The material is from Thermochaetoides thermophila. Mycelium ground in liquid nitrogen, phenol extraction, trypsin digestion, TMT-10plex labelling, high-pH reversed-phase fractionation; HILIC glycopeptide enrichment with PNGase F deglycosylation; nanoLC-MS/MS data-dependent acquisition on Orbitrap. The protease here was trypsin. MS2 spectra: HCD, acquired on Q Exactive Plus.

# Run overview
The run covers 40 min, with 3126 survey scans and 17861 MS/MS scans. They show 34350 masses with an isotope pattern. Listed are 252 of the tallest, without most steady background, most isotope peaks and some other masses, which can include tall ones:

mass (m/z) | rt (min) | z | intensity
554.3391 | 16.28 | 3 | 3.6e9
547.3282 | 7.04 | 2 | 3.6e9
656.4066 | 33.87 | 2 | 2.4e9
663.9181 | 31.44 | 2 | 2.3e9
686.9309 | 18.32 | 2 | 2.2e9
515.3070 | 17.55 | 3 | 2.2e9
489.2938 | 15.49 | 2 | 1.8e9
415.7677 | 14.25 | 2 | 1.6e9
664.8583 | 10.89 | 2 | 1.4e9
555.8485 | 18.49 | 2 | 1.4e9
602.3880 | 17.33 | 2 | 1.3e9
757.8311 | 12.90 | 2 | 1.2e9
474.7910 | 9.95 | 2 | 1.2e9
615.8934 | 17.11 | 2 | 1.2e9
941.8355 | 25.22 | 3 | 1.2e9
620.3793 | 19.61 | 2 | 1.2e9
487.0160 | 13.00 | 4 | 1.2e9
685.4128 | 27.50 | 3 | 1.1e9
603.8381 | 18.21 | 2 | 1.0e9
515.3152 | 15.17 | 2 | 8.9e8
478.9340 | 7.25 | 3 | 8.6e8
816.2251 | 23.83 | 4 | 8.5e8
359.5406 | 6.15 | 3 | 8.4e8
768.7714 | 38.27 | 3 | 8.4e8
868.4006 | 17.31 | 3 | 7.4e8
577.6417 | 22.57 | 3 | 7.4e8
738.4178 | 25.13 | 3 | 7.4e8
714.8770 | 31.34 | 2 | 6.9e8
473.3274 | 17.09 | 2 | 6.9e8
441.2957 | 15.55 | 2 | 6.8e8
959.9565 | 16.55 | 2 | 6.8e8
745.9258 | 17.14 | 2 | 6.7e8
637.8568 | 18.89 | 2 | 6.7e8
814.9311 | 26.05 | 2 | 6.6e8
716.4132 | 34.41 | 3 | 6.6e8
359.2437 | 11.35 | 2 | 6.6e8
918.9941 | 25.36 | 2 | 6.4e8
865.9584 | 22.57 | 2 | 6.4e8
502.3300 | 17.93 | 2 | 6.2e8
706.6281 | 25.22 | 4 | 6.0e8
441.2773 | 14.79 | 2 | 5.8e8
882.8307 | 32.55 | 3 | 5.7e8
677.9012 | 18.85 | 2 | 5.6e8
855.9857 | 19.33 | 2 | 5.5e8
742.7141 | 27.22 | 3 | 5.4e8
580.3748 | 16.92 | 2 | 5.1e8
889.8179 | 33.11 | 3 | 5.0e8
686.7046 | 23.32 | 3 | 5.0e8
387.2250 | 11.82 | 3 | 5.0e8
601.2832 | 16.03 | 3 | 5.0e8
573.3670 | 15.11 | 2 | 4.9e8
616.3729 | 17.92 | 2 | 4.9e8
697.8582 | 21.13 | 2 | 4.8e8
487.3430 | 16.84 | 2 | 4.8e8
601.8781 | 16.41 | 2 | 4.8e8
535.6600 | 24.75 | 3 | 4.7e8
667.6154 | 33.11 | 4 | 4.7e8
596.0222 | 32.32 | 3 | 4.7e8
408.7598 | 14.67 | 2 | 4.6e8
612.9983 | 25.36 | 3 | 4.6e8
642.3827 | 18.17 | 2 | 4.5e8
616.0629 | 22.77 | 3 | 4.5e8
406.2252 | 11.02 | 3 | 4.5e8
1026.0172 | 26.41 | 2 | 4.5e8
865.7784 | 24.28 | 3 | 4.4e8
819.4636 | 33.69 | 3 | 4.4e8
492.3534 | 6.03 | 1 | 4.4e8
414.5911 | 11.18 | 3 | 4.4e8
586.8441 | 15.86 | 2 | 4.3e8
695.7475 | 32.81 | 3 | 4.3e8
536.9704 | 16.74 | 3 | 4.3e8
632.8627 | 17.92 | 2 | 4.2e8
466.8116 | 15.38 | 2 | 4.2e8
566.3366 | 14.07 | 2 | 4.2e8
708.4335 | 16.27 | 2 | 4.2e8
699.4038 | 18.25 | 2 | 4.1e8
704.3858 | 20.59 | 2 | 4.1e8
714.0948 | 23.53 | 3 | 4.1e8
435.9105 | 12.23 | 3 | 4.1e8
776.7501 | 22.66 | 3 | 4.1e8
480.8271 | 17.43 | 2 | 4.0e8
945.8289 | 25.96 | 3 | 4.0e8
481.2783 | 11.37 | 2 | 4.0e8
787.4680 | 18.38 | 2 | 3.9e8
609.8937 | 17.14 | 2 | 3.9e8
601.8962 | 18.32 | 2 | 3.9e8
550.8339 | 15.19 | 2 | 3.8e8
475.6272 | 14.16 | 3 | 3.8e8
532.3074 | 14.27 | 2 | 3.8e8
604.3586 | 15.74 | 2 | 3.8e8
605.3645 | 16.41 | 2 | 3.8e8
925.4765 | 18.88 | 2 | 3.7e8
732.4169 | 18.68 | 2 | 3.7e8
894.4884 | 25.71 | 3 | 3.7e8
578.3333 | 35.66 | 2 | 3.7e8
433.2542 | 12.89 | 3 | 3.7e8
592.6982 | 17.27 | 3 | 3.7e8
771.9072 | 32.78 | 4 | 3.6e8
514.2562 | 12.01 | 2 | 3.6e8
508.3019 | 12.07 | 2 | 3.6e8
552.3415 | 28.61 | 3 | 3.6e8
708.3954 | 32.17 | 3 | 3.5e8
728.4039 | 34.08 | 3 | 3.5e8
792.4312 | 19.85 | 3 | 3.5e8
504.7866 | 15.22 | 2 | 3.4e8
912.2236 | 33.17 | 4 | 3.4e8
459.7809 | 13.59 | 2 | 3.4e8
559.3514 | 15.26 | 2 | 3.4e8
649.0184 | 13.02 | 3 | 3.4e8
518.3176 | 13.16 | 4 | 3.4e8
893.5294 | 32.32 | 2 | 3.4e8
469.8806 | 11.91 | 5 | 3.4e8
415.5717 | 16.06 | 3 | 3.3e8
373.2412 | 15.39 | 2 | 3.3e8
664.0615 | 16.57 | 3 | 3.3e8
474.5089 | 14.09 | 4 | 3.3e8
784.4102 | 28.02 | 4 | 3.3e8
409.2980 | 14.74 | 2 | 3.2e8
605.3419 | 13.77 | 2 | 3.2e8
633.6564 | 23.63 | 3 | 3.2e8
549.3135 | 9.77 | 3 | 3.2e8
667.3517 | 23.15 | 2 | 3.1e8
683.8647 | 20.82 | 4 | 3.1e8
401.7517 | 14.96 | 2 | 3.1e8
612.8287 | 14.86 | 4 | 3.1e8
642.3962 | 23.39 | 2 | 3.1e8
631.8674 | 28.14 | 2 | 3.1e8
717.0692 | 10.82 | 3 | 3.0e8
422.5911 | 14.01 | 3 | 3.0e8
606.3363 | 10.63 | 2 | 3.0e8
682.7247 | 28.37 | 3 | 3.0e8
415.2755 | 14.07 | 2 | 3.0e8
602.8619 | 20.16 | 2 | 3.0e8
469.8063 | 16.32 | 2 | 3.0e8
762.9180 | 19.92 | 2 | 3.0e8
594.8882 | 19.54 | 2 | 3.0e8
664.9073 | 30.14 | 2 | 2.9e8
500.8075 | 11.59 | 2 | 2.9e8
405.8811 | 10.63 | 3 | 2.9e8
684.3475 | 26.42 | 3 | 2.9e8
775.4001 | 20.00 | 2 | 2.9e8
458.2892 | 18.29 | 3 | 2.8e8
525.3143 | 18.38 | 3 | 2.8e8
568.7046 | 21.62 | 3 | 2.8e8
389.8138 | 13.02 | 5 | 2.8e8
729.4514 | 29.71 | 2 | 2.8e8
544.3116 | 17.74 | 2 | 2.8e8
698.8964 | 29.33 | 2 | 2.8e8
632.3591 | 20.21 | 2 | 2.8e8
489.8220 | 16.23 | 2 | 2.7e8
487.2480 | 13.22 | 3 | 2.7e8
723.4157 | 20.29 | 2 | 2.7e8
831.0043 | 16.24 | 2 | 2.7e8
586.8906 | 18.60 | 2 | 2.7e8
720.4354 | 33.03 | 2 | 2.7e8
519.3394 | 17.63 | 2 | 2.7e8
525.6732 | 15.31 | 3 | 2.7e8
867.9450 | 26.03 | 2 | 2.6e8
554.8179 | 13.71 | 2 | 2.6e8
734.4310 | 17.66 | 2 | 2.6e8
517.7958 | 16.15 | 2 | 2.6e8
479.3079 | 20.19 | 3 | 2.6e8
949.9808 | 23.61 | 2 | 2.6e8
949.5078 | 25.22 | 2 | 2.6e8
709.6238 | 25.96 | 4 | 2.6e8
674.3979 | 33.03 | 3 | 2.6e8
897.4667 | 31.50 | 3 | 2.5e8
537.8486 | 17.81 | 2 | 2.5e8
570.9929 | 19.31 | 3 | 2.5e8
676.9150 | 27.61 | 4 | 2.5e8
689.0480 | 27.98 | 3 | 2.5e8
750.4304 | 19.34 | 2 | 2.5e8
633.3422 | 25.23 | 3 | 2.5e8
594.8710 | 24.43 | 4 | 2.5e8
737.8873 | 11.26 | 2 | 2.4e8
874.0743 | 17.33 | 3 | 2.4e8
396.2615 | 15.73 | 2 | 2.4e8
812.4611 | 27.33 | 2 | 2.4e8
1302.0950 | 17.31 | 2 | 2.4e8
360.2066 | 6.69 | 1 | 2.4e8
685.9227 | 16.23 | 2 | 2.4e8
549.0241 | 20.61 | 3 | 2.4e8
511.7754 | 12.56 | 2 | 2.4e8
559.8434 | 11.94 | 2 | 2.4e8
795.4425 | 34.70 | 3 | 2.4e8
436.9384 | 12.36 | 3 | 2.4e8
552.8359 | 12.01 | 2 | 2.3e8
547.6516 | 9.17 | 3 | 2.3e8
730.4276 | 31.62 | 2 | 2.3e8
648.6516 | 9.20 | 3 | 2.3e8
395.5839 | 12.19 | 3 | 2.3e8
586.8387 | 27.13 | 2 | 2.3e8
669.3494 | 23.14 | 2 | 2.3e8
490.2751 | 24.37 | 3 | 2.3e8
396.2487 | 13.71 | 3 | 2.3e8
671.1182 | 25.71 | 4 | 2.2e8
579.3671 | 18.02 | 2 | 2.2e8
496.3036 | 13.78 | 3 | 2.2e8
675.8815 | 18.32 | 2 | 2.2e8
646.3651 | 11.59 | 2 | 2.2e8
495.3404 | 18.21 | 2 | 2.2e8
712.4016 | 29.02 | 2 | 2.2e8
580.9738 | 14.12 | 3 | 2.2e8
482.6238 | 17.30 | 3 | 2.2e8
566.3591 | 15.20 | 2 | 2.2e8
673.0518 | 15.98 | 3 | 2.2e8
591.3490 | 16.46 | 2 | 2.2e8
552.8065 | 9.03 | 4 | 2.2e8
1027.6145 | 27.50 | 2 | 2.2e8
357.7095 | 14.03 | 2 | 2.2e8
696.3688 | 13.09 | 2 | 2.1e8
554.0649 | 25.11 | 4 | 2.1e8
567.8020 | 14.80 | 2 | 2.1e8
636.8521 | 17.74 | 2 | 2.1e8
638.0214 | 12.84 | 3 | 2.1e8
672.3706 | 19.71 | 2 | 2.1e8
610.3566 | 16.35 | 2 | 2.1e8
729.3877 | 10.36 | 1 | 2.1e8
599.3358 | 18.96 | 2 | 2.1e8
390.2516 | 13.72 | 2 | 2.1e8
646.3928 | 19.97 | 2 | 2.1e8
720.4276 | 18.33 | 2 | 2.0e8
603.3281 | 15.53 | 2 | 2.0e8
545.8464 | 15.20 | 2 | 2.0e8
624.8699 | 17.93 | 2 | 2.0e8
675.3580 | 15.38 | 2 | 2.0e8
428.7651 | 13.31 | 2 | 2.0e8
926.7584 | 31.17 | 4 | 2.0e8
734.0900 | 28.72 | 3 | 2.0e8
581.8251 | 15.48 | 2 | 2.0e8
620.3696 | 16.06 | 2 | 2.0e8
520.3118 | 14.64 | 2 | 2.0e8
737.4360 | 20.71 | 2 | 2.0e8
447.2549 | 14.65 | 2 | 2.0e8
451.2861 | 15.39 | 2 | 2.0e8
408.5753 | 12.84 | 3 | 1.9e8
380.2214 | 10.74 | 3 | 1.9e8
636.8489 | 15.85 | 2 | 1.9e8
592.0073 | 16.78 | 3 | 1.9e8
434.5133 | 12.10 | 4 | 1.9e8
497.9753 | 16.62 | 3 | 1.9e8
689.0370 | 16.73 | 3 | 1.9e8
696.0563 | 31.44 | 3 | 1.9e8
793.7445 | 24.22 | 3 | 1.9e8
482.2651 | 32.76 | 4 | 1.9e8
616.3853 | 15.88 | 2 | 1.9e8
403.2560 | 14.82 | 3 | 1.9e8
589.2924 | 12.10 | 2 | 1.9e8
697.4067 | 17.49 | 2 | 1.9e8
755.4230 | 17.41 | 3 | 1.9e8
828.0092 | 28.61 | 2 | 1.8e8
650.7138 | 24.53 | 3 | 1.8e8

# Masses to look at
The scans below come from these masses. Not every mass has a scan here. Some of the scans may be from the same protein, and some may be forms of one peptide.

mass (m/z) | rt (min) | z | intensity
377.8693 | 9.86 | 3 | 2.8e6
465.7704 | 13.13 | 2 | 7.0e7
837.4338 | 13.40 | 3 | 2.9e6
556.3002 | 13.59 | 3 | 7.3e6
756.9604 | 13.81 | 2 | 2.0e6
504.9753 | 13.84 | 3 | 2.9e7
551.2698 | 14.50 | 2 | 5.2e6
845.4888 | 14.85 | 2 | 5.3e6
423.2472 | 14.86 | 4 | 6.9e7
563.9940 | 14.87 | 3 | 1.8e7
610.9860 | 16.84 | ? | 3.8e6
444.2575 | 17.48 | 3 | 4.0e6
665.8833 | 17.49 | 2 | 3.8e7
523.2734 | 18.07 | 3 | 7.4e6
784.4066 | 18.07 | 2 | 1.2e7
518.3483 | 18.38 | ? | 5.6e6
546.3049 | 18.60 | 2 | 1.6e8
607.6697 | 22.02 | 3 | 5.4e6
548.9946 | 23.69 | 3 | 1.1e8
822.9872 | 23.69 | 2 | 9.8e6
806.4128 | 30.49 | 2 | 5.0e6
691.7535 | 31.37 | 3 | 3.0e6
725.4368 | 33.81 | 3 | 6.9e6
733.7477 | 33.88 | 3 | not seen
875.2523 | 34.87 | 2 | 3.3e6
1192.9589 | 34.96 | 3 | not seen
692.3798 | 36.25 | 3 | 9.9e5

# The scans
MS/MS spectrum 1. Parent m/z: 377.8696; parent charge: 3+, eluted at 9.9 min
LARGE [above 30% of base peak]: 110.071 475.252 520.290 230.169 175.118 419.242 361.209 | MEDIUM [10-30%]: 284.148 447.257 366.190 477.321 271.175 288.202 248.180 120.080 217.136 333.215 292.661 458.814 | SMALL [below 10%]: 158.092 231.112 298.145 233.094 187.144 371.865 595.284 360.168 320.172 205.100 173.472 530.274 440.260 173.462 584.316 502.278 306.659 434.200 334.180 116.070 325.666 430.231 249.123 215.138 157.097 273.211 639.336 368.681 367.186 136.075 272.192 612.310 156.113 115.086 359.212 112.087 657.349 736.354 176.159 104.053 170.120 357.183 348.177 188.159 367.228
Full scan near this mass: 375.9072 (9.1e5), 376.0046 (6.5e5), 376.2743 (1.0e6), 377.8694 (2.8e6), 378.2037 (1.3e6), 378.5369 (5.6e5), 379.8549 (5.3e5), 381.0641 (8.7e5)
Peak assignments: 175.12 y1 +R; 288.20 y2 +I; 419.24 y3 +M; 520.29 y4 +T; 657.35 y5 +H; 361.21 b1 +[+229.1629]-M; 475.25 b2 +N; 612.31 b3 +H; 306.66 b3 2+; 357.18 b4 2+ +T; 158.09 y1-NH3; 271.18 y2-NH3; 502.28 y4-H2O; 639.34 y5-H2O; 320.17 y5-H2O 2+; 595.28 b3-NH3; 298.15 b3-NH3 2+; 348.18 b4-H2O 2+; 333.22 a1; 447.26 a2; 584.32 a3; 371.87 precursor-H2O 3+; 205.10 int. TM-CO; 233.09 int. TM; 104.05 immonium M; 110.07 immonium H; 112.09 immonium R-NH3; 230.17 cleaved tag
Assignment: [+229.1629]-MNHTMIR, confident, 99%
Protein: Lactoylglutathione lyase (CTHT_0043200, G0SAR3, Chaetomium thermophilum)

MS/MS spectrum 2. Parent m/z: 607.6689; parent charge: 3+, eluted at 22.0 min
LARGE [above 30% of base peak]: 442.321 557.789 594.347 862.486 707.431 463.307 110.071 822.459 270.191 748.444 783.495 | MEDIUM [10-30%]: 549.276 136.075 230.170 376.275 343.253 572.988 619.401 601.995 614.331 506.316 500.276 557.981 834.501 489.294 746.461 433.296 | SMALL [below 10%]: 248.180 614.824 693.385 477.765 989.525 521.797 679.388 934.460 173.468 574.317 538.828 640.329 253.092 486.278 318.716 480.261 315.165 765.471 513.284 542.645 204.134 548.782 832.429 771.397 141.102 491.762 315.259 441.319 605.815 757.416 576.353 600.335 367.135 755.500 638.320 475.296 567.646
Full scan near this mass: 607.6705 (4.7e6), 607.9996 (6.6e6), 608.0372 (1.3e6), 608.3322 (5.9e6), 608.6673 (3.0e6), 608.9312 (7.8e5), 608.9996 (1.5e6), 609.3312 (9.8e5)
Peak assignments: 376.28 y1 +K[+229.1629]; 463.31 y2 +S; 594.35 y3 +M; 707.43 y4 +L; 822.46 y5 +D; 480.26 y6 2+ +H; 343.25 b1 +[+229.1629]-I; 506.32 b2 +Y; 619.40 b3 +I; 748.44 b4 +E; 862.49 b5 +N; 500.28 b6 2+ +H; 557.79 b7 2+ +D; 614.33 b8 2+ +L; 491.76 b6-NH3 2+; 548.78 b7-H2O 2+; 549.28 b7-NH3 2+; 605.82 b8-NH3 2+; 315.26 a1; 602.00 precursor-NH3 3+; 253.09 int. HD; 367.14 int. NHD; 110.07 immonium H; 136.08 immonium Y; 230.17 cleaved tag
Assignment: [+229.1629]-IYIENHDLMSK[+229.1629], confident, 99%
Protein: UDP-glucose-glycoprotein glucosyltransferase-like protein (CTHT_0048990, G0SB58, Chaetomium thermophilum)

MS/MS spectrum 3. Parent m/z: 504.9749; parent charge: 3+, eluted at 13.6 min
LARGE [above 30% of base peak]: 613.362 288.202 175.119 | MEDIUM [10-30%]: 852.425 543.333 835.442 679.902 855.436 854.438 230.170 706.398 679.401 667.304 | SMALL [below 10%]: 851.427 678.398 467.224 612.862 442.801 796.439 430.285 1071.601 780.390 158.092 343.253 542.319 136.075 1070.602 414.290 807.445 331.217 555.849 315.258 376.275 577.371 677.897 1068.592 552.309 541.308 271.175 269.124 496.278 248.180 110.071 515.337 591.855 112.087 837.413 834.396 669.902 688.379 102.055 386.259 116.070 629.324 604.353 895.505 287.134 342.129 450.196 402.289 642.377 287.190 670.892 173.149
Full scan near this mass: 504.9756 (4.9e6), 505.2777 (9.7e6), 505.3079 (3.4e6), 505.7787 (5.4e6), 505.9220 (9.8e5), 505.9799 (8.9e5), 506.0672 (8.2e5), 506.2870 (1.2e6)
Peak assignments: 175.12 y1 +R; 288.20 y2 +I; 629.32 y5 +PED; 542.32 y7 2+ +PK[+229.1629]; 591.86 y8 2+ +V; 331.22 b1 +[+229.1629]-T; 430.29 b2 +V; 442.80 b4 2+ +PK[+229.1629]; 555.85 b6 2+ +PE; 613.36 b7 2+ +D; 669.90 b8 2+ +I; 158.09 y1-NH3; 271.18 y2-NH3; 604.35 b7-H2O 2+; 402.29 a2; 342.13 int. PED; 796.44 int. PK[+229.1629]PED; 102.06 immonium E; 112.09 immonium R-NH3; 230.17 cleaved tag
Assignment: [+229.1629]-TVPK[+229.1629]PEDIR, confident, 99%
Protein: Inosine/uridine-preferring nucleoside hydrolase domain-containing protein (CTHT_0060110, G0SEY2, Chaetomium thermophilum)

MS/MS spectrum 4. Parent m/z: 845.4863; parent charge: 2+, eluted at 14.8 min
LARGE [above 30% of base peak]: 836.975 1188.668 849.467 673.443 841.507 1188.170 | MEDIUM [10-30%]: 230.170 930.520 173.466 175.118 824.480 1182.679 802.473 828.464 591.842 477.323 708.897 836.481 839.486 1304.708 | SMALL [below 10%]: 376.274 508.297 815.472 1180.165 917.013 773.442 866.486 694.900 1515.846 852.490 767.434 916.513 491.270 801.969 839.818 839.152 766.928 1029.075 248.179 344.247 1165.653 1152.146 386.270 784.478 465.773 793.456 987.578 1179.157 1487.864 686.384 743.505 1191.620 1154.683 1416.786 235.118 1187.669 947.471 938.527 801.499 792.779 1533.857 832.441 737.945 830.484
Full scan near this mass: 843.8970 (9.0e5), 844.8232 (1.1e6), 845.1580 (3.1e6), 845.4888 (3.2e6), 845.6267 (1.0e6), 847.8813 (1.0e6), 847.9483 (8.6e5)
Peak assignments: 175.12 y1 +R; 508.30 y4 +PHV; 849.47 y7 +NIN; 1191.62 y10 +NID; 1304.71 y11 +L; 386.27 b1 +[+229.1629]-R; 841.51 b5; 1182.68 b8 +NIN; 591.84 b8 2+; 1416.79 b10 +PH; 708.90 b10 2+; 1515.85 b11 +V; 491.27 y4-NH3; 832.44 y7-NH3; 947.47 y8-NH3; 824.48 b5-NH3; 938.53 b6-NH3; 1165.65 b8-NH3; 1154.68 a8; 1487.86 a11; 836.48 precursor-H2O 2+; 836.98 precursor-NH3 2+; 235.12 int. PH; 230.17 cleaved tag
Assignment: [+229.1629]-RLNIDNINPHVR, confident, 99%
Protein: Glutamate pyruvate transaminase (CTHT_0044020, G0S8Z8, Chaetomium thermophilum)

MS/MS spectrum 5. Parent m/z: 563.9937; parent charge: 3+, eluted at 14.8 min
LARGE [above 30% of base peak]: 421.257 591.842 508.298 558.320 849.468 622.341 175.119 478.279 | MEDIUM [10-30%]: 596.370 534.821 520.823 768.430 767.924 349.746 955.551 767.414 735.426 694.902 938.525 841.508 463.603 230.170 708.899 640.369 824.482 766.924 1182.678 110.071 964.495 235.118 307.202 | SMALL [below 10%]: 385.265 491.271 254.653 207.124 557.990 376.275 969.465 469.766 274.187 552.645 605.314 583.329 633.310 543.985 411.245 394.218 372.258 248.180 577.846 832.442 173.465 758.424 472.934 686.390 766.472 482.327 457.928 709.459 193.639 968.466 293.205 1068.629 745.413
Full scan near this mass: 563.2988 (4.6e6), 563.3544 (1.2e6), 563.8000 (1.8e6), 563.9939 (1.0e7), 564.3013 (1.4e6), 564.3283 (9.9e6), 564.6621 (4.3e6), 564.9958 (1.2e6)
Same neutral mass as scan 4, in a different charge state and at about the same time. The peaks in common include that scan's b5, b8, b8 2+, b10 2+, y1, y4 and y7.
Peak assignments: 175.12 y1 +R; 274.19 y2 +V; 411.25 y3 +H; 508.30 y4 +P; 254.65 y4 2+; 622.34 y5 +N; 735.43 y6 +I; 849.47 y7 +N; 964.50 y8 +D; 193.64 b1 2+ +[+229.1629]-R; 307.20 b3 2+ +LN; 841.51 b5 +ID; 421.26 b5 2+; 955.55 b6 +N; 478.28 b6 2+; 1068.63 b7 +I; 534.82 b7 2+; 1182.68 b8 +N; 591.84 b8 2+; 640.37 b9 2+ +P; 708.90 b10 2+ +H; 758.42 b11 2+ +V; 394.22 y3-NH3; 491.27 y4-NH3; 605.31 y5-NH3; 832.44 y7-NH3; 482.33 b2-NH3; 596.37 b3-NH3; 709.46 b4-NH3; 824.48 b5-NH3; 938.53 b6-NH3; 469.77 b6-NH3 2+; 583.33 b8-NH3 2+; 557.99 precursor-H2O 3+; 558.32 precursor-NH3 3+; 207.12 int. PH-CO; 235.12 int. PH; 110.07 immonium H; 230.17 cleaved tag
Assignment: [+229.1629]-RLNIDNINPHVR, confident, 99%
Protein: Glutamate pyruvate transaminase (CTHT_0044020, G0S8Z8, Chaetomium thermophilum)

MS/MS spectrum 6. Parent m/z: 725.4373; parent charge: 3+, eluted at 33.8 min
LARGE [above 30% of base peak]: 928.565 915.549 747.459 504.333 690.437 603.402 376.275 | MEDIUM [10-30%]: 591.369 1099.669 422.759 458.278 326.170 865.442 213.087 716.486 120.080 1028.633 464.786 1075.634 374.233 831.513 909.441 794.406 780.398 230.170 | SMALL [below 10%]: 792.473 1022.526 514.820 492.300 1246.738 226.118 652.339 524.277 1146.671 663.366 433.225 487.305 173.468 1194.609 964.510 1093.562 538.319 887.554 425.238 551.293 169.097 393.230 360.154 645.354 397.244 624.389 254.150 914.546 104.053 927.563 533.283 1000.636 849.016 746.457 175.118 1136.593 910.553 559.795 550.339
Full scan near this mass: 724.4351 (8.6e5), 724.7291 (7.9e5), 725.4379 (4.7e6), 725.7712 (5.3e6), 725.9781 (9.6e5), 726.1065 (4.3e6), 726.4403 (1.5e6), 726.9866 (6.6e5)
Peak assignments: 376.28 y1 +K[+229.1629]; 504.33 y2 +Q; 603.40 y3 +V; 716.49 y4 +L; 831.51 y5 +D; 928.57 y6 +P; 464.79 y6 2+; 1075.63 y7 +F; 538.32 y7 2+; 1146.67 y8 +A; 792.47 y13 2+; 393.23 b1 +[+229.1629]-Y; 492.30 b2 +V; 591.37 b3 +V; 690.44 b4 +V; 747.46 b5 +G; 915.55 b7 +PA; 1028.63 b8 +I; 1099.67 b9 +A; 1246.74 b10 +F; 487.31 y2-NH3; 910.55 y6-H2O; 887.55 a7; 1000.64 a8; 169.10 int. PA; 213.09 int. PD; 226.12 int. GPA; 254.15 int. VGP; 326.17 int. PDL; 360.15 int. FPD; 425.24 int. PDLV; 120.08 immonium F; 230.17 cleaved tag
Assignment: [+229.1629]-YVVVGPAIAFPDLVQK[+229.1629], confident, 99%
Protein: PB1 domain-containing protein (CTHT_0071400, G0SFM7, Chaetomium thermophilum)

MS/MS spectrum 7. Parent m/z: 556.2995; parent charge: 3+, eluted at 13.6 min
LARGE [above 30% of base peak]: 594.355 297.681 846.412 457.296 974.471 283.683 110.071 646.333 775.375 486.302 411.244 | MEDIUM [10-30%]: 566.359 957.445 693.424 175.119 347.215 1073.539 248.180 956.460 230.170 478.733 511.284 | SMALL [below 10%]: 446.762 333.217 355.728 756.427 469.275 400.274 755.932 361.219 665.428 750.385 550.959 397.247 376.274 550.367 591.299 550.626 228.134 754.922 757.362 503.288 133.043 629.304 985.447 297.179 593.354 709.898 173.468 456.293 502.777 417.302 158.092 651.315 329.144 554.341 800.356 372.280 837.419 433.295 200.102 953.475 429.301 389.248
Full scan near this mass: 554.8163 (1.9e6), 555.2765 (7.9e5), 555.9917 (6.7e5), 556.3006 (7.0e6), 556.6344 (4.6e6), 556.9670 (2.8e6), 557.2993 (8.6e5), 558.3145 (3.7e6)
Peak assignments: 175.12 y1 +R; 389.25 y3 +TL; 486.30 y4 +P; 646.33 y5 +C[+57.0215]; 775.38 y6 +E; 846.41 y7 +A; 974.47 y8 +Q; 1073.54 y9 +V; 400.27 b2 +[+229.1629]-GL; 457.30 b3 +G; 594.36 b4 +H; 297.68 b4 2+; 693.42 b5 +V; 347.22 b5 2+; 411.24 b6 2+ +Q; 446.76 b7 2+ +A; 511.28 b8 2+ +E; 591.30 b9 2+ +C[+57.0215]; 158.09 y1-NH3; 469.28 y4-NH3; 629.30 y5-NH3; 757.36 y6-H2O; 956.46 y8-H2O; 957.45 y8-NH3; 478.73 y8-H2O 2+; 372.28 a2; 429.30 a3; 566.36 a4; 665.43 a5; 550.63 precursor-NH3 3+; 200.10 int. QA; 228.13 int. VQ; 329.14 int. QAE; 110.07 immonium H; 133.04 immonium C(cam); 230.17 cleaved tag; 550.96 precursor-NH3 3+ 13C
Assignment: [+229.1629]-GLGHVQAEC[+57.0215]PTLR, confident, 99%
Protein: CCHC-type domain-containing protein (CTHT_0047210, G0S9U5, Chaetomium thermophilum)

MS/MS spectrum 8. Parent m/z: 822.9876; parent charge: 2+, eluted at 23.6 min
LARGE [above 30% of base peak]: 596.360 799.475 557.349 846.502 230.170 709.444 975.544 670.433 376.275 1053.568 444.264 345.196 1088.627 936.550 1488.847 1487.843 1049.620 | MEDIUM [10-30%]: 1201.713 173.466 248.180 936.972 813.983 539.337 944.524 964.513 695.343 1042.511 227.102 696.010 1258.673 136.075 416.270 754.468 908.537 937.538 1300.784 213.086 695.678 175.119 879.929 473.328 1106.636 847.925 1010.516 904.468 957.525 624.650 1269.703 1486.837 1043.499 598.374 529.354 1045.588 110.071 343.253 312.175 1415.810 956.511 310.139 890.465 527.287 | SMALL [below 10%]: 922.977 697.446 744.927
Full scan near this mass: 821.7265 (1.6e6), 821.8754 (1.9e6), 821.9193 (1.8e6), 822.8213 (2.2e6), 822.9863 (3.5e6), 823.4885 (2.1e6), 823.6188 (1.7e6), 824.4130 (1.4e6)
Peak assignments: 376.28 y1 +K[+229.1629]; 539.34 y2 +Y; 596.36 y3 +G; 709.44 y4 +L; 846.50 y5 +H; 975.54 y6 +E; 1088.63 y7 +I; 1201.71 y8 +L; 1300.78 y9 +V; 345.20 b1 +[+229.1629]-D; 444.26 b2 +V; 557.35 b3 +L; 670.43 b4 +I; 799.48 b5 +E; 1049.62 b7 +HL; 1106.64 b8 +G; 1269.70 b9 +Y; 957.53 y6-H2O; 416.27 a2; 529.35 a3; 813.98 precursor-H2O 2+; 110.07 immonium H; 136.08 immonium Y; 230.17 cleaved tag
Assignment: [+229.1629]-DVLIEHLGYK[+229.1629], confident, 99%
Protein: Glutamate pyruvate transaminase (CTHT_0044020, G0S8Z8, Chaetomium thermophilum)

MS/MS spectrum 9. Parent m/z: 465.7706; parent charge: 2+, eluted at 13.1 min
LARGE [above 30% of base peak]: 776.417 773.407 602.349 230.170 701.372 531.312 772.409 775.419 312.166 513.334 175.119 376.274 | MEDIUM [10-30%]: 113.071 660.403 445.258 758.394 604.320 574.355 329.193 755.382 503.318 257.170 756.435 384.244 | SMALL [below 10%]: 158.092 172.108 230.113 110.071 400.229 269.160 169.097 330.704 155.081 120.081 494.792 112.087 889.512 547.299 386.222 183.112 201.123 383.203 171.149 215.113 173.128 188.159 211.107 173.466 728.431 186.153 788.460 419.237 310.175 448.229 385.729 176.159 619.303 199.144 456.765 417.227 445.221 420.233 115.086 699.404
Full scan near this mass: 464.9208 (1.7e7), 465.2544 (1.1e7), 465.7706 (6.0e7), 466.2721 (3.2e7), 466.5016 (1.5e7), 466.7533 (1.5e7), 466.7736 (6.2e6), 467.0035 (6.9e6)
Peak assignments: 175.12 y1 +R; 329.19 y3 +PG; 400.23 y4 +A; 547.30 y5 +F; 604.32 y6 +G; 384.24 b2 +[+229.1629]-PG; 531.31 b3 +F; 602.35 b4 +A; 699.40 b5 +P; 158.09 y1-NH3; 215.11 y2-NH3; 312.17 y3-NH3; 383.20 y4-NH3; 503.32 a3; 574.36 a4; 456.77 precursor-H2O 2+; 112.09 immonium R-NH3; 120.08 immonium F; 230.17 cleaved tag
Assignment: [+229.1629]-PGFAPGR, confident, 99%
Protein: CCHC-type domain-containing protein (CTHT_0047210, G0S9U5, Chaetomium thermophilum)

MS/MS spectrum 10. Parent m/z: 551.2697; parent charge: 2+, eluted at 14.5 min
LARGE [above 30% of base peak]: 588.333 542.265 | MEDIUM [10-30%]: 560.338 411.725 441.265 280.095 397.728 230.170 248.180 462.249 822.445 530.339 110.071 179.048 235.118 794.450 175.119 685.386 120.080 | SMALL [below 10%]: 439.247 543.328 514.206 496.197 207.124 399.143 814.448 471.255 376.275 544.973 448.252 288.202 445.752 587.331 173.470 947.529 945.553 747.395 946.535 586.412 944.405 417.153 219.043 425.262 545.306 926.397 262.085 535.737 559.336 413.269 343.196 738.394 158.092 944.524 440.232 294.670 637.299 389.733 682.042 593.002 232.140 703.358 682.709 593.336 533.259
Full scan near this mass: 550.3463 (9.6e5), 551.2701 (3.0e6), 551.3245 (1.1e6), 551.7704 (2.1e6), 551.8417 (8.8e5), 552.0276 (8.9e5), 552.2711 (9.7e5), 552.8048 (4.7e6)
Peak assignments: 179.05 y1 +C[+57.0215]; 280.10 y2 +T; 417.15 y3 +H; 514.21 y4 +P; 441.27 b2 +[+229.1629]-PN; 588.33 b3 +F; 685.39 b4 +P; 822.45 b5 +H; 411.73 b5 2+; 462.25 b6 2+ +T; 262.09 y2-H2O; 399.14 y3-H2O; 496.20 y4-H2O; 413.27 a2; 560.34 a3; 794.45 a5; 542.27 precursor-H2O 2+; 207.12 int. PH-CO; 235.12 int. PH; 110.07 immonium H; 120.08 immonium F; 230.17 cleaved tag
Assignment: [+229.1629]-PNFPHTC[+57.0215], fairly confident, 95%
Protein: Lactoylglutathione lyase (CTHT_0043200, G0SAR3, Chaetomium thermophilum)

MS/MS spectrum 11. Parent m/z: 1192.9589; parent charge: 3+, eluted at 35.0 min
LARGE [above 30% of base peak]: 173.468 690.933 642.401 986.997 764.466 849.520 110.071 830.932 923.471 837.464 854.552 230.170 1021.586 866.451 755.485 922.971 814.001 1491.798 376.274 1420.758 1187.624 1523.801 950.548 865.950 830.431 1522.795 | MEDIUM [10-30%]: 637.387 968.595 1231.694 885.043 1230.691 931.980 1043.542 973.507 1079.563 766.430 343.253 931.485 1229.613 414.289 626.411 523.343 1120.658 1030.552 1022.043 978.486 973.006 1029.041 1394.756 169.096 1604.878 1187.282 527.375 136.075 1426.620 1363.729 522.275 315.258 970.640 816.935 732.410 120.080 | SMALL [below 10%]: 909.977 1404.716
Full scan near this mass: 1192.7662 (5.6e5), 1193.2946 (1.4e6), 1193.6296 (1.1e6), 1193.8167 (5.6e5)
Peak assignments: 376.27 y1 +K[+229.1629]; 523.34 y2 +F; 637.39 y3 +N; 766.43 y4 +E; 837.46 y5 +A; 950.55 y6 +L; 1021.59 y7 +A; 1120.66 y8 +V; 1363.73 y11 +GDA; 1420.76 y12 +G; 1491.80 y13 +A; 1604.88 y14 +I; 343.25 b1 +[+229.1629]-I; 414.29 b2 +A; 527.38 b3 +L; 642.40 b4 +D; 755.49 b5 +L; 854.55 b6 +V; 968.60 b7 +N; 1230.69 b9 +FD; 1522.80 b11 +YE; 830.43 b12 2+ +H; 865.95 b13 2+ +A; 922.97 b14 2+ +N; 987.00 b15 2+ +Q; 1043.54 b16 2+ +I; 978.49 b15-NH3 2+; 315.26 a1; 1187.28 precursor-NH3 3+; 110.07 immonium H; 120.08 immonium F; 136.08 immonium Y; 230.17 cleaved tag; 830.93 b12 2+ 13C; 866.45 b13 2+ 13C; 923.47 b14 2+ 13C; 1187.62 precursor-NH3 3+ 13C; 1231.69 b9 13C; 1523.80 b11 13C
Assignment: [+229.1629]-IALDLVNFDYEHANQIAGGDAVALAENFK[+229.1629], confident, 99%
Protein: Phenol 2-monooxygenase-like protein (CTHT_0053520, G0SDZ2, Chaetomium thermophilum)

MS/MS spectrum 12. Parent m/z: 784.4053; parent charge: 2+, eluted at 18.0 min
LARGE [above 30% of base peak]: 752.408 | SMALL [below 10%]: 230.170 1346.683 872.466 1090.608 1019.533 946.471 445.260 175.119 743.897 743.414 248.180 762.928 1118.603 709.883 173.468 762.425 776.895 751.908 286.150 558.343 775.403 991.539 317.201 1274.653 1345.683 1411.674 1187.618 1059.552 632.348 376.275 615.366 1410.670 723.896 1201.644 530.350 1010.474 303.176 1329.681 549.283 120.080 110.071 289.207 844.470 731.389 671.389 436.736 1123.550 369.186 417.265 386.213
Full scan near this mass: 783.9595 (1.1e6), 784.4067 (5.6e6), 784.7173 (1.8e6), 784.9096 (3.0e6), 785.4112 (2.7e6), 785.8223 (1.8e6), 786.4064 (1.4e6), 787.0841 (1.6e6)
Peak assignments: 175.12 y1 +R; 303.18 y2 +Q; 549.28 y4 +VM[+15.9949]; 1010.47 y8; 1123.55 y9 +L; 317.20 b1 +[+229.1629]-S; 445.26 b2 +Q; 558.34 b3 +L; 615.37 b4 +G; 872.47 b6 +QE; 1019.53 b7 +F; 1118.60 b8 +V; 286.15 y2-NH3; 386.21 y3-CH4SO; 632.35 y5-CH4SO; 946.47 y8-CH4SO; 1059.55 y9-CH4SO; 1187.62 y10-CH4SO; 1201.64 b9-CH4SO; 289.21 a1; 417.27 a2; 530.35 a3; 844.47 a6; 991.54 a7; 1090.61 a8; 752.41 precursor-CH4SO 2+; 775.40 precursor-H2O 2+; 120.08 immonium F; 230.17 cleaved tag
Assignment: [+229.1629]-SQLGQEFVM[+15.9949]QR, confident, 99%
Protein: Phenol 2-monooxygenase-like protein (CTHT_0053520, G0SDZ2, Chaetomium thermophilum)

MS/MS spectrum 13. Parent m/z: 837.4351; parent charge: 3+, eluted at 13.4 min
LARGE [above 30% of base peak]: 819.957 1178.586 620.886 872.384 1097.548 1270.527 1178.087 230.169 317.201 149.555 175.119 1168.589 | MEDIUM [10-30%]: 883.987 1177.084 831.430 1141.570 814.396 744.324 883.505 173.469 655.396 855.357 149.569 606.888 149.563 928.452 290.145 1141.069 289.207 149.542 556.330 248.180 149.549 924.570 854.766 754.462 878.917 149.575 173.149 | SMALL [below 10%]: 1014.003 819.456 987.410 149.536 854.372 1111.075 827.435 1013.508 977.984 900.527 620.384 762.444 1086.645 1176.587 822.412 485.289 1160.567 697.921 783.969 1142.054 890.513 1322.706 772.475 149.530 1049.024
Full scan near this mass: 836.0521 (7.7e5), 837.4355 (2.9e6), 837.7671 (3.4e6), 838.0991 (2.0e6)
Peak assignments: 175.12 y1 +R; 290.15 y2 +D; 744.32 y6; 872.38 y7 +Q; 987.41 y8 +D; 1270.53 y11 +PGE; 814.40 y12 2+ +K[+229.1629]; 878.92 y13 2+ +E; 928.45 y14 2+ +V; 977.98 y15 2+ +V; 1013.51 y16 2+ +A; 1049.02 y17 2+ +A; 1097.55 y18 2+ +P; 317.20 b1 +[+229.1629]-S; 485.29 b3 +PA; 556.33 b4 +A; 655.40 b5 +V; 754.46 b6 +V; 883.51 b7 +E; 620.89 b8 2+ +K[+229.1629]; 697.92 b10 2+ +PG; 762.44 b11 2+ +E; 819.96 b12 2+ +D; 883.99 b13 2+ +Q; 1111.08 b17 2+; 1168.59 b18 2+ +D; 854.37 y7-H2O; 855.36 y7-NH3; 289.21 a1; 831.43 precursor-H2O 3+; 230.17 cleaved tag; 1014.00 y16 2+ 13C
Assignment: [+229.1629]-SPAAVVEK[+229.1629]PGEDQPNNEDR, confident, 99%
Protein: Phenol 2-monooxygenase-like protein (CTHT_0053520, G0SDZ2, Chaetomium thermophilum)

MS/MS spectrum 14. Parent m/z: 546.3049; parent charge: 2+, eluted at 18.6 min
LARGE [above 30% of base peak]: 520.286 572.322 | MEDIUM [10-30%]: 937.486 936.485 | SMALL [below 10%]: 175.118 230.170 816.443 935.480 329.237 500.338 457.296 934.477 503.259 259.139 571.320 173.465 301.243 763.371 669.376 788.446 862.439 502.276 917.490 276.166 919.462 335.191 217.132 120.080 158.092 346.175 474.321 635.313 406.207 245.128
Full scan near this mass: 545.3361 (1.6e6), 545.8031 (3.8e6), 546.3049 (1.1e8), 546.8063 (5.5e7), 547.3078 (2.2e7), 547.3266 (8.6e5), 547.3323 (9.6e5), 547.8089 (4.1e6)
Peak assignments: 175.12 y1 +R; 276.17 y2 +T; 520.29 y4 +PF; 635.31 y5 +D; 763.37 y6 +Q; 329.24 b1 +[+229.1629]-V; 457.30 b2 +Q; 572.32 b3 +D; 669.38 b4 +P; 816.44 b5 +F; 917.49 b6 +T; 158.09 y1-NH3; 259.14 y2-NH3; 406.21 y3-NH3; 502.28 y4-H2O; 503.26 y4-NH3; 301.24 a1; 788.45 a5; 217.13 int. PF-CO; 245.13 int. PF; 346.18 int. PFT; 120.08 immonium F; 230.17 cleaved tag
Assignment: [+229.1629]-VQDPFTR, confident, 99%
Protein: Small ribosomal subunit protein eS1 (RPS1, G0S7T8, Chaetomium thermophilum)

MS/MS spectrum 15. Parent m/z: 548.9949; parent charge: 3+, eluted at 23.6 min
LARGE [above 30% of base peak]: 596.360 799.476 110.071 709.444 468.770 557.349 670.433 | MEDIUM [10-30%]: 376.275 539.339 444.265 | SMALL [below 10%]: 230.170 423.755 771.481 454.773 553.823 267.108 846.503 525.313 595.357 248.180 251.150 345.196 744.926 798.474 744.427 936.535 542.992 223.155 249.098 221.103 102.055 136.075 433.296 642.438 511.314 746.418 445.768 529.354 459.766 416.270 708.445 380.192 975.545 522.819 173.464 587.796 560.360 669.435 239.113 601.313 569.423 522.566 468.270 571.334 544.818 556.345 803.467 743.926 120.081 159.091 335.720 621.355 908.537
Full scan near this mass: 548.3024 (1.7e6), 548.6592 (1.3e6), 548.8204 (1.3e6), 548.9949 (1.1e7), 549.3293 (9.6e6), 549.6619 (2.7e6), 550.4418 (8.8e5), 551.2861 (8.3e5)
The same neutral mass as scan 8, at another charge and at about the same time. Shared peaks include scan 8's b4, b5, y1, y2, y3, y4, y5 and y6.
Peak assignments: 376.28 y1 +K[+229.1629]; 539.34 y2 +Y; 596.36 y3 +G; 709.44 y4 +L; 846.50 y5 +H; 423.76 y5 2+; 975.55 y6 +E; 544.82 y7 2+ +I; 345.20 b1 +[+229.1629]-D; 444.27 b2 +V; 557.35 b3 +L; 670.43 b4 +I; 799.48 b5 +E; 936.54 b6 +H; 468.77 b6 2+; 525.31 b7 2+ +L; 553.82 b8 2+ +G; 459.77 b6-H2O 2+; 416.27 a2; 529.35 a3; 642.44 a4; 771.48 a5; 908.54 a6; 542.99 precursor-H2O 3+; 223.16 int. HL-CO; 239.11 int. EH-CO; 249.10 int. EH-H2O; 251.15 int. HL; 267.11 int. EH; 380.19 int. IEH; 102.06 immonium E; 110.07 immonium H; 136.08 immonium Y; 230.17 cleaved tag
Assignment: [+229.1629]-DVLIEHLGYK[+229.1629], confident, 99%
Protein: Glutamate pyruvate transaminase (CTHT_0044020, G0S8Z8, Chaetomium thermophilum)

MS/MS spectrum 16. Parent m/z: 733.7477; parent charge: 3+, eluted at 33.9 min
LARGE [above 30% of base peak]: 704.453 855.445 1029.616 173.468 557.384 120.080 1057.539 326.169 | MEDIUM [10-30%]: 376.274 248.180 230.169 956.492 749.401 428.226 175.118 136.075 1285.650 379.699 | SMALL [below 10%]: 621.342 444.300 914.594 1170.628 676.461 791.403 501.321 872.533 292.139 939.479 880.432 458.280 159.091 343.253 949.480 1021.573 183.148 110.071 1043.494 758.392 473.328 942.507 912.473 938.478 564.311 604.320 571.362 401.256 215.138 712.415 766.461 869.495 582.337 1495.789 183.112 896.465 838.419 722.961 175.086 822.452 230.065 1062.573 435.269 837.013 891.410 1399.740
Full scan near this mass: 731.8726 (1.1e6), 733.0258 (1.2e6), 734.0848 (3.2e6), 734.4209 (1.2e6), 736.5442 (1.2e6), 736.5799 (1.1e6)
Peak assignments: 175.12 y1 +R; 435.27 y3 +LF; 564.31 y4 +E; 758.39 y5 +H[+57.0215]; 379.70 y5 2+; 855.45 y6 +P; 428.23 y6 2+; 956.49 y7 +T; 1057.54 y8 +T; 1170.63 y9 +I; 1285.65 y10 +D; 1495.79 y12 +PL; 343.25 b1 +[+229.1629]-L; 444.30 b2 +T; 557.38 b3 +L; 704.45 b4 +F; 914.59 b6 +PL; 1029.62 b7 +D; 838.42 y6-NH3; 938.48 y7-H2O; 676.46 a4; 215.14 int. TL; 292.14 int. PH[+57.0215]; 326.17 int. PLD; 110.07 immonium H; 120.08 immonium F; 230.17 cleaved tag
Assignment: [+229.1629]-LTLFPLDITTPH[+57.0215]ELFR, leaning, 70% / something else, doubtful, 30%
Protein: Inosine/uridine-preferring nucleoside hydrolase domain-containing protein (CTHT_0060110, G0SEY2, Chaetomium thermophilum), if the peptide is right

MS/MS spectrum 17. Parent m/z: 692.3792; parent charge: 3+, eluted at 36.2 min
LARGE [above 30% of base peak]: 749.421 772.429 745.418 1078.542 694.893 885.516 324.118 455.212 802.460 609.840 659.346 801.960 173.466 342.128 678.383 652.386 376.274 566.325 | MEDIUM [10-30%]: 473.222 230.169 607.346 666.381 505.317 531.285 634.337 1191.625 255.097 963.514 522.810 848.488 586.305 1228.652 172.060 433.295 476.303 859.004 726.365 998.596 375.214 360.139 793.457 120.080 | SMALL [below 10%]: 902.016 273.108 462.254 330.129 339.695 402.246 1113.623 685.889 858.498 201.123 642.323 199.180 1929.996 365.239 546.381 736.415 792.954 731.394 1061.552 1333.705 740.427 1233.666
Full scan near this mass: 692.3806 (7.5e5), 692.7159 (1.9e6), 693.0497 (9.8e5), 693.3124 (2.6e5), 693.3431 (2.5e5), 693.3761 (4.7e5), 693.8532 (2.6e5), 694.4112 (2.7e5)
Peak assignments: no ion series assigned
Assignment: not identified

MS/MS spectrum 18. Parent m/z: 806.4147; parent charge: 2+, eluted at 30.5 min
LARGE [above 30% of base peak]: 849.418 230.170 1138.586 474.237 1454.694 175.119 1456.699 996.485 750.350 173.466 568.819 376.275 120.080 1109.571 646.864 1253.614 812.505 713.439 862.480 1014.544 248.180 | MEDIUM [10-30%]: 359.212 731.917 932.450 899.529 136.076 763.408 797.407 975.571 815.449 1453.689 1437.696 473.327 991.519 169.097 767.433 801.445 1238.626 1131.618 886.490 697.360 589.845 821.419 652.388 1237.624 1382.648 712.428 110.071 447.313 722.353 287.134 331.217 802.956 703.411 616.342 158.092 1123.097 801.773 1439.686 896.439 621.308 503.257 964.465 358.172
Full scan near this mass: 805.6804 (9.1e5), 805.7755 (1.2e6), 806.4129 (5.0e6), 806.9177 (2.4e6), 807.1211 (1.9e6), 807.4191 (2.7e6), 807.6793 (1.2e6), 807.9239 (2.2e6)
Peak assignments: 175.12 y1 +R; 503.26 y4 +QAE; 616.34 y5 +L; 763.41 y6 +F; 862.48 y7 +V; 991.52 y8 +E; 1138.59 y9 +F; 1253.61 y10 +D; 359.21 b1 +[+229.1629]-E; 474.24 b2 +D; 621.31 b3 +F; 750.35 b4 +E; 849.42 b5 +V; 996.49 b6 +F; 1109.57 b7 +L; 1237.62 b8 +Q; 1437.70 b10 +AE; 158.09 y1-NH3; 287.13 y2-NH3; 358.17 y3-NH3; 331.22 a1; 722.35 a4; 821.42 a5; 797.41 precursor-H2O 2+; 120.08 immonium F; 230.17 cleaved tag; 1238.63 b8 13C
Assignment: [+229.1629]-EDFEVFLQAER, confident, 99%
Protein: UDP-glucose-glycoprotein glucosyltransferase-like protein (CTHT_0048990, G0SB58, Chaetomium thermophilum)

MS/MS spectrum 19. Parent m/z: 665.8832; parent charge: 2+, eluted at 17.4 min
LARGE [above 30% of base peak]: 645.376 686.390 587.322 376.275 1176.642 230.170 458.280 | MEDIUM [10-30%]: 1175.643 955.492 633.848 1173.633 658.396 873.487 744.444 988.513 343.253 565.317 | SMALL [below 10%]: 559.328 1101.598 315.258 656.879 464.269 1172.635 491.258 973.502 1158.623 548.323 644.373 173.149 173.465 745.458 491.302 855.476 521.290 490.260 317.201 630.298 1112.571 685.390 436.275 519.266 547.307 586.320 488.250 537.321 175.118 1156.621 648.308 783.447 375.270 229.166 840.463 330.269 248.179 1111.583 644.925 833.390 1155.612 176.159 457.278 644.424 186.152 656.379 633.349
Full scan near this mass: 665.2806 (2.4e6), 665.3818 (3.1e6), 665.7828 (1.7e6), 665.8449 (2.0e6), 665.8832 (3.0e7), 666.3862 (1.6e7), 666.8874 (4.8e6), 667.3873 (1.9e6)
Peak assignments: 376.28 y1 +K[+229.1629]; 491.30 y2 +D; 548.32 y3 +G; 645.38 y4 +P; 744.44 y5 +V; 873.49 y6 +E; 988.51 y7 +D; 343.25 b1 +[+229.1629]-L; 458.28 b2 +D; 587.32 b3 +E; 686.39 b4 +V; 783.45 b5 +P; 840.46 b6 +G; 955.49 b7 +D; 855.48 y6-H2O; 315.26 a1; 559.33 a3; 658.40 a4; 656.88 precursor-H2O 2+; 230.17 cleaved tag
Assignment: [+229.1629]-LDEVPGDK[+229.1629], confident, 99%
Protein: Inosine/uridine-preferring nucleoside hydrolase domain-containing protein (CTHT_0060110, G0SEY2, Chaetomium thermophilum)

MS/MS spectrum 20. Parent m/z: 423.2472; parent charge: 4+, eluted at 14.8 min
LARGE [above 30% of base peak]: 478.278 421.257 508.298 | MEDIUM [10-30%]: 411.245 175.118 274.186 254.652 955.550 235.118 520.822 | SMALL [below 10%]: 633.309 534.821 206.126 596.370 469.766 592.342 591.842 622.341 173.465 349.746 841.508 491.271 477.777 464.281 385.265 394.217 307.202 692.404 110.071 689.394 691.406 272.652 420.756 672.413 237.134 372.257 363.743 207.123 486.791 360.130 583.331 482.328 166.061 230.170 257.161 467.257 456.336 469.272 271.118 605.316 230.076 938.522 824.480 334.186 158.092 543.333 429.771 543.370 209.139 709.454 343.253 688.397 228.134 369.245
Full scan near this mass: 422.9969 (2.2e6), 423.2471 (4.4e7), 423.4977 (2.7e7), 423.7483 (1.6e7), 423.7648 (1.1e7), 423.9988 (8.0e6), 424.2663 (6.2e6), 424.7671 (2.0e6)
The same neutral mass as scan 5, at another charge and at about the same time. The peaks in common include that scan's b7 2+, b8 2+, y1, y2, y3, y4, y4 2+ and y5.
Peak assignments: 175.12 y1 +R; 274.19 y2 +V; 411.25 y3 +H; 206.13 y3 2+; 508.30 y4 +P; 254.65 y4 2+; 622.34 y5 +N; 307.20 b3 2+ +[+229.1629]-RLN; 363.74 b4 2+ +I; 841.51 b5 +D; 421.26 b5 2+; 955.55 b6 +N; 478.28 b6 2+; 534.82 b7 2+ +I; 591.84 b8 2+ +N; 158.09 y1-NH3; 257.16 y2-NH3; 394.22 y3-NH3; 491.27 y4-NH3; 605.32 y5-NH3; 482.33 b2-NH3; 596.37 b3-NH3; 709.45 b4-NH3; 824.48 b5-NH3; 938.52 b6-NH3; 469.27 b6-H2O 2+; 469.77 b6-NH3 2+; 583.33 b8-NH3 2+; 207.12 int. PH-CO; 209.14 int. HV-CO; 228.13 int. LN; 230.08 int. DN; 235.12 int. PH; 237.13 int. HV; 334.19 int. PHV; 110.07 immonium H; 230.17 cleaved tag; 592.34 b8 2+ 13C
Assignment: [+229.1629]-RLNIDNINPHVR, confident, 99%
Protein: Glutamate pyruvate transaminase (CTHT_0044020, G0S8Z8, Chaetomium thermophilum)

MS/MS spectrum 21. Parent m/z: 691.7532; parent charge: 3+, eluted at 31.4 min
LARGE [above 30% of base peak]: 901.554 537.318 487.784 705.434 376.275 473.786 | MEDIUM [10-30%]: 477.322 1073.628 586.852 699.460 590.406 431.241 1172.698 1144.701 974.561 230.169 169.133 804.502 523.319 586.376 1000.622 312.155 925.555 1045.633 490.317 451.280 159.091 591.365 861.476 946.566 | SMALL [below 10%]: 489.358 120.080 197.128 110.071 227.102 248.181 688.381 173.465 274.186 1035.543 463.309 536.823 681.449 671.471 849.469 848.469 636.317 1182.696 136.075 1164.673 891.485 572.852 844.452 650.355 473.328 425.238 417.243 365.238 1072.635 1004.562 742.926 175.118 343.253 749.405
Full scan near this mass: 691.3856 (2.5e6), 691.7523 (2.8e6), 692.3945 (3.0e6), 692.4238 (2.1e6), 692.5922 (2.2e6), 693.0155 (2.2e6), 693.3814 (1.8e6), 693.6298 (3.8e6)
Peak assignments: 376.28 y1 +K[+229.1629]; 477.32 y2 +T; 590.41 y3 +L; 705.43 y4 +D; 804.50 y5 +V; 901.55 y6 +P; 451.28 y6 2+; 1000.62 y7 +V; 861.48 b5; 431.24 b5 2+; 974.56 b6 +L; 487.78 b6 2+; 1073.63 b7 +V; 537.32 b7 2+; 1172.70 b8 +V; 586.85 b8 2+; 844.45 b5-NH3; 946.57 a6; 1045.63 a7; 1144.70 a8; 169.13 int. VP-CO; 197.13 int. VP; 312.16 int. PVD; 425.24 int. PVDL; 120.08 immonium F; 230.17 cleaved tag
Assignment: [+229.1629]-RDVFNLVVPVDLTK[+229.1629], confident, 99%
Protein: UDP-glucose-glycoprotein glucosyltransferase-like protein (CTHT_0048990, G0SB58, Chaetomium thermophilum)

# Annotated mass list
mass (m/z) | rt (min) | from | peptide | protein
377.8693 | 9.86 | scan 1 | [+229.1629]-MNHTMIR | Lactoylglutathione lyase (G0SAR3)
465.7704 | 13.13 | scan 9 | [+229.1629]-PGFAPGR | CCHC-type domain-containing protein (G0S9U5)
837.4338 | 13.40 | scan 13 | [+229.1629]-SPAAVVEK[+229.1629]PGEDQPNNEDR | Phenol 2-monooxygenase-like protein (G0SDZ2)
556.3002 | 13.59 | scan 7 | [+229.1629]-GLGHVQAEC[+57.0215]PTLR | CCHC-type domain-containing protein (G0S9U5)
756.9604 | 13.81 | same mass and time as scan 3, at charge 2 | [+229.1629]-TVPK[+229.1629]PEDIR | Inosine/uridine-preferring nucleoside hydrolase domain-containing protein (G0SEY2)
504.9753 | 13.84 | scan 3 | [+229.1629]-TVPK[+229.1629]PEDIR | Inosine/uridine-preferring nucleoside hydrolase domain-containing protein (G0SEY2)
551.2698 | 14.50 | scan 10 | [+229.1629]-PNFPHTC[+57.0215] | Lactoylglutathione lyase (G0SAR3)
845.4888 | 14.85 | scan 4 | [+229.1629]-RLNIDNINPHVR | Glutamate pyruvate transaminase (G0S8Z8)
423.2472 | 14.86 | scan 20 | [+229.1629]-RLNIDNINPHVR | Glutamate pyruvate transaminase (G0S8Z8)
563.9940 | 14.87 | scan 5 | [+229.1629]-RLNIDNINPHVR | Glutamate pyruvate transaminase (G0S8Z8)
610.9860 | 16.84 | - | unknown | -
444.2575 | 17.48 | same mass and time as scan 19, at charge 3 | [+229.1629]-LDEVPGDK[+229.1629] | Inosine/uridine-preferring nucleoside hydrolase domain-containing protein (G0SEY2)
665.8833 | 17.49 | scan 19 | [+229.1629]-LDEVPGDK[+229.1629] | Inosine/uridine-preferring nucleoside hydrolase domain-containing protein (G0SEY2)
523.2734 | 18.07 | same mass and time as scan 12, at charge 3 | [+229.1629]-SQLGQEFVM[+15.9949]QR | Phenol 2-monooxygenase-like protein (G0SDZ2)
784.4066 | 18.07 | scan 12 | [+229.1629]-SQLGQEFVM[+15.9949]QR | Phenol 2-monooxygenase-like protein (G0SDZ2)
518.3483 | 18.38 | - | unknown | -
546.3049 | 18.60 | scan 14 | [+229.1629]-VQDPFTR | RPS1
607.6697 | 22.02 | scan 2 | [+229.1629]-IYIENHDLMSK[+229.1629] | UDP-glucose-glycoprotein glucosyltransferase-like protein (G0SB58)
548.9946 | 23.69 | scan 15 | [+229.1629]-DVLIEHLGYK[+229.1629] | Glutamate pyruvate transaminase (G0S8Z8)
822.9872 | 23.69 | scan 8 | [+229.1629]-DVLIEHLGYK[+229.1629] | Glutamate pyruvate transaminase (G0S8Z8)
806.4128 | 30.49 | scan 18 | [+229.1629]-EDFEVFLQAER | UDP-glucose-glycoprotein glucosyltransferase-like protein (G0SB58)
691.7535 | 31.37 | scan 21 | [+229.1629]-RDVFNLVVPVDLTK[+229.1629] | UDP-glucose-glycoprotein glucosyltransferase-like protein (G0SB58)
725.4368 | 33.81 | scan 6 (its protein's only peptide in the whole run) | [+229.1629]-YVVVGPAIAFPDLVQK[+229.1629] | PB1 domain-containing protein (G0SFM7) (rests on one peptide)
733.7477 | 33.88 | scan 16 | [+229.1629]-LTLFPLDITTPH[+57.0215]ELFR (uncertain) | Inosine/uridine-preferring nucleoside hydrolase domain-containing protein (G0SEY2), if the peptide is right
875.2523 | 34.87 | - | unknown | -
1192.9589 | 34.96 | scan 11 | [+229.1629]-IALDLVNFDYEHANQIAGGDAVALAENFK[+229.1629] | Phenol 2-monooxygenase-like protein (G0SDZ2)
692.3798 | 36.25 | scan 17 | unknown | -

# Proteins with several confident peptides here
- Scans 1 and 10: 2 peptides of Lactoylglutathione lyase (CTHT_0043200, G0SAR3, Chaetomium thermophilum). These scans cover residues 171-177 and 319-325 of its 325 residues.
- Scans 2, 18 and 21: 3 peptides of UDP-glucose-glycoprotein glucosyltransferase-like protein (CTHT_0048990, G0SB58, Chaetomium thermophilum). These scans cover residues 463-476, 675-685 and 823-833 of its 1509 residues.
- Scans 3 and 19: 2 peptides of Inosine/uridine-preferring nucleoside hydrolase domain-containing protein (CTHT_0060110, G0SEY2, Chaetomium thermophilum). These scans cover residues 343-351 and 393-400 of its 434 residues. Scan 16 may belong here too.
- Scans 4, 5, 8, 15 and 20: 2 peptides of Glutamate pyruvate transaminase (CTHT_0044020, G0S8Z8, Chaetomium thermophilum). These scans cover residues 10-21 and 90-99 of its 488 residues.
- Scans 7 and 9: 2 peptides of CCHC-type domain-containing protein (CTHT_0047210, G0S9U5, Chaetomium thermophilum). These scans cover residues 19-31 and 68-74 of its 156 residues.
- Scans 11, 12 and 13: 3 peptides of Phenol 2-monooxygenase-like protein (CTHT_0053520, G0SDZ2, Chaetomium thermophilum). These scans cover residues 67-85, 315-325 and 418-446 of its 683 residues.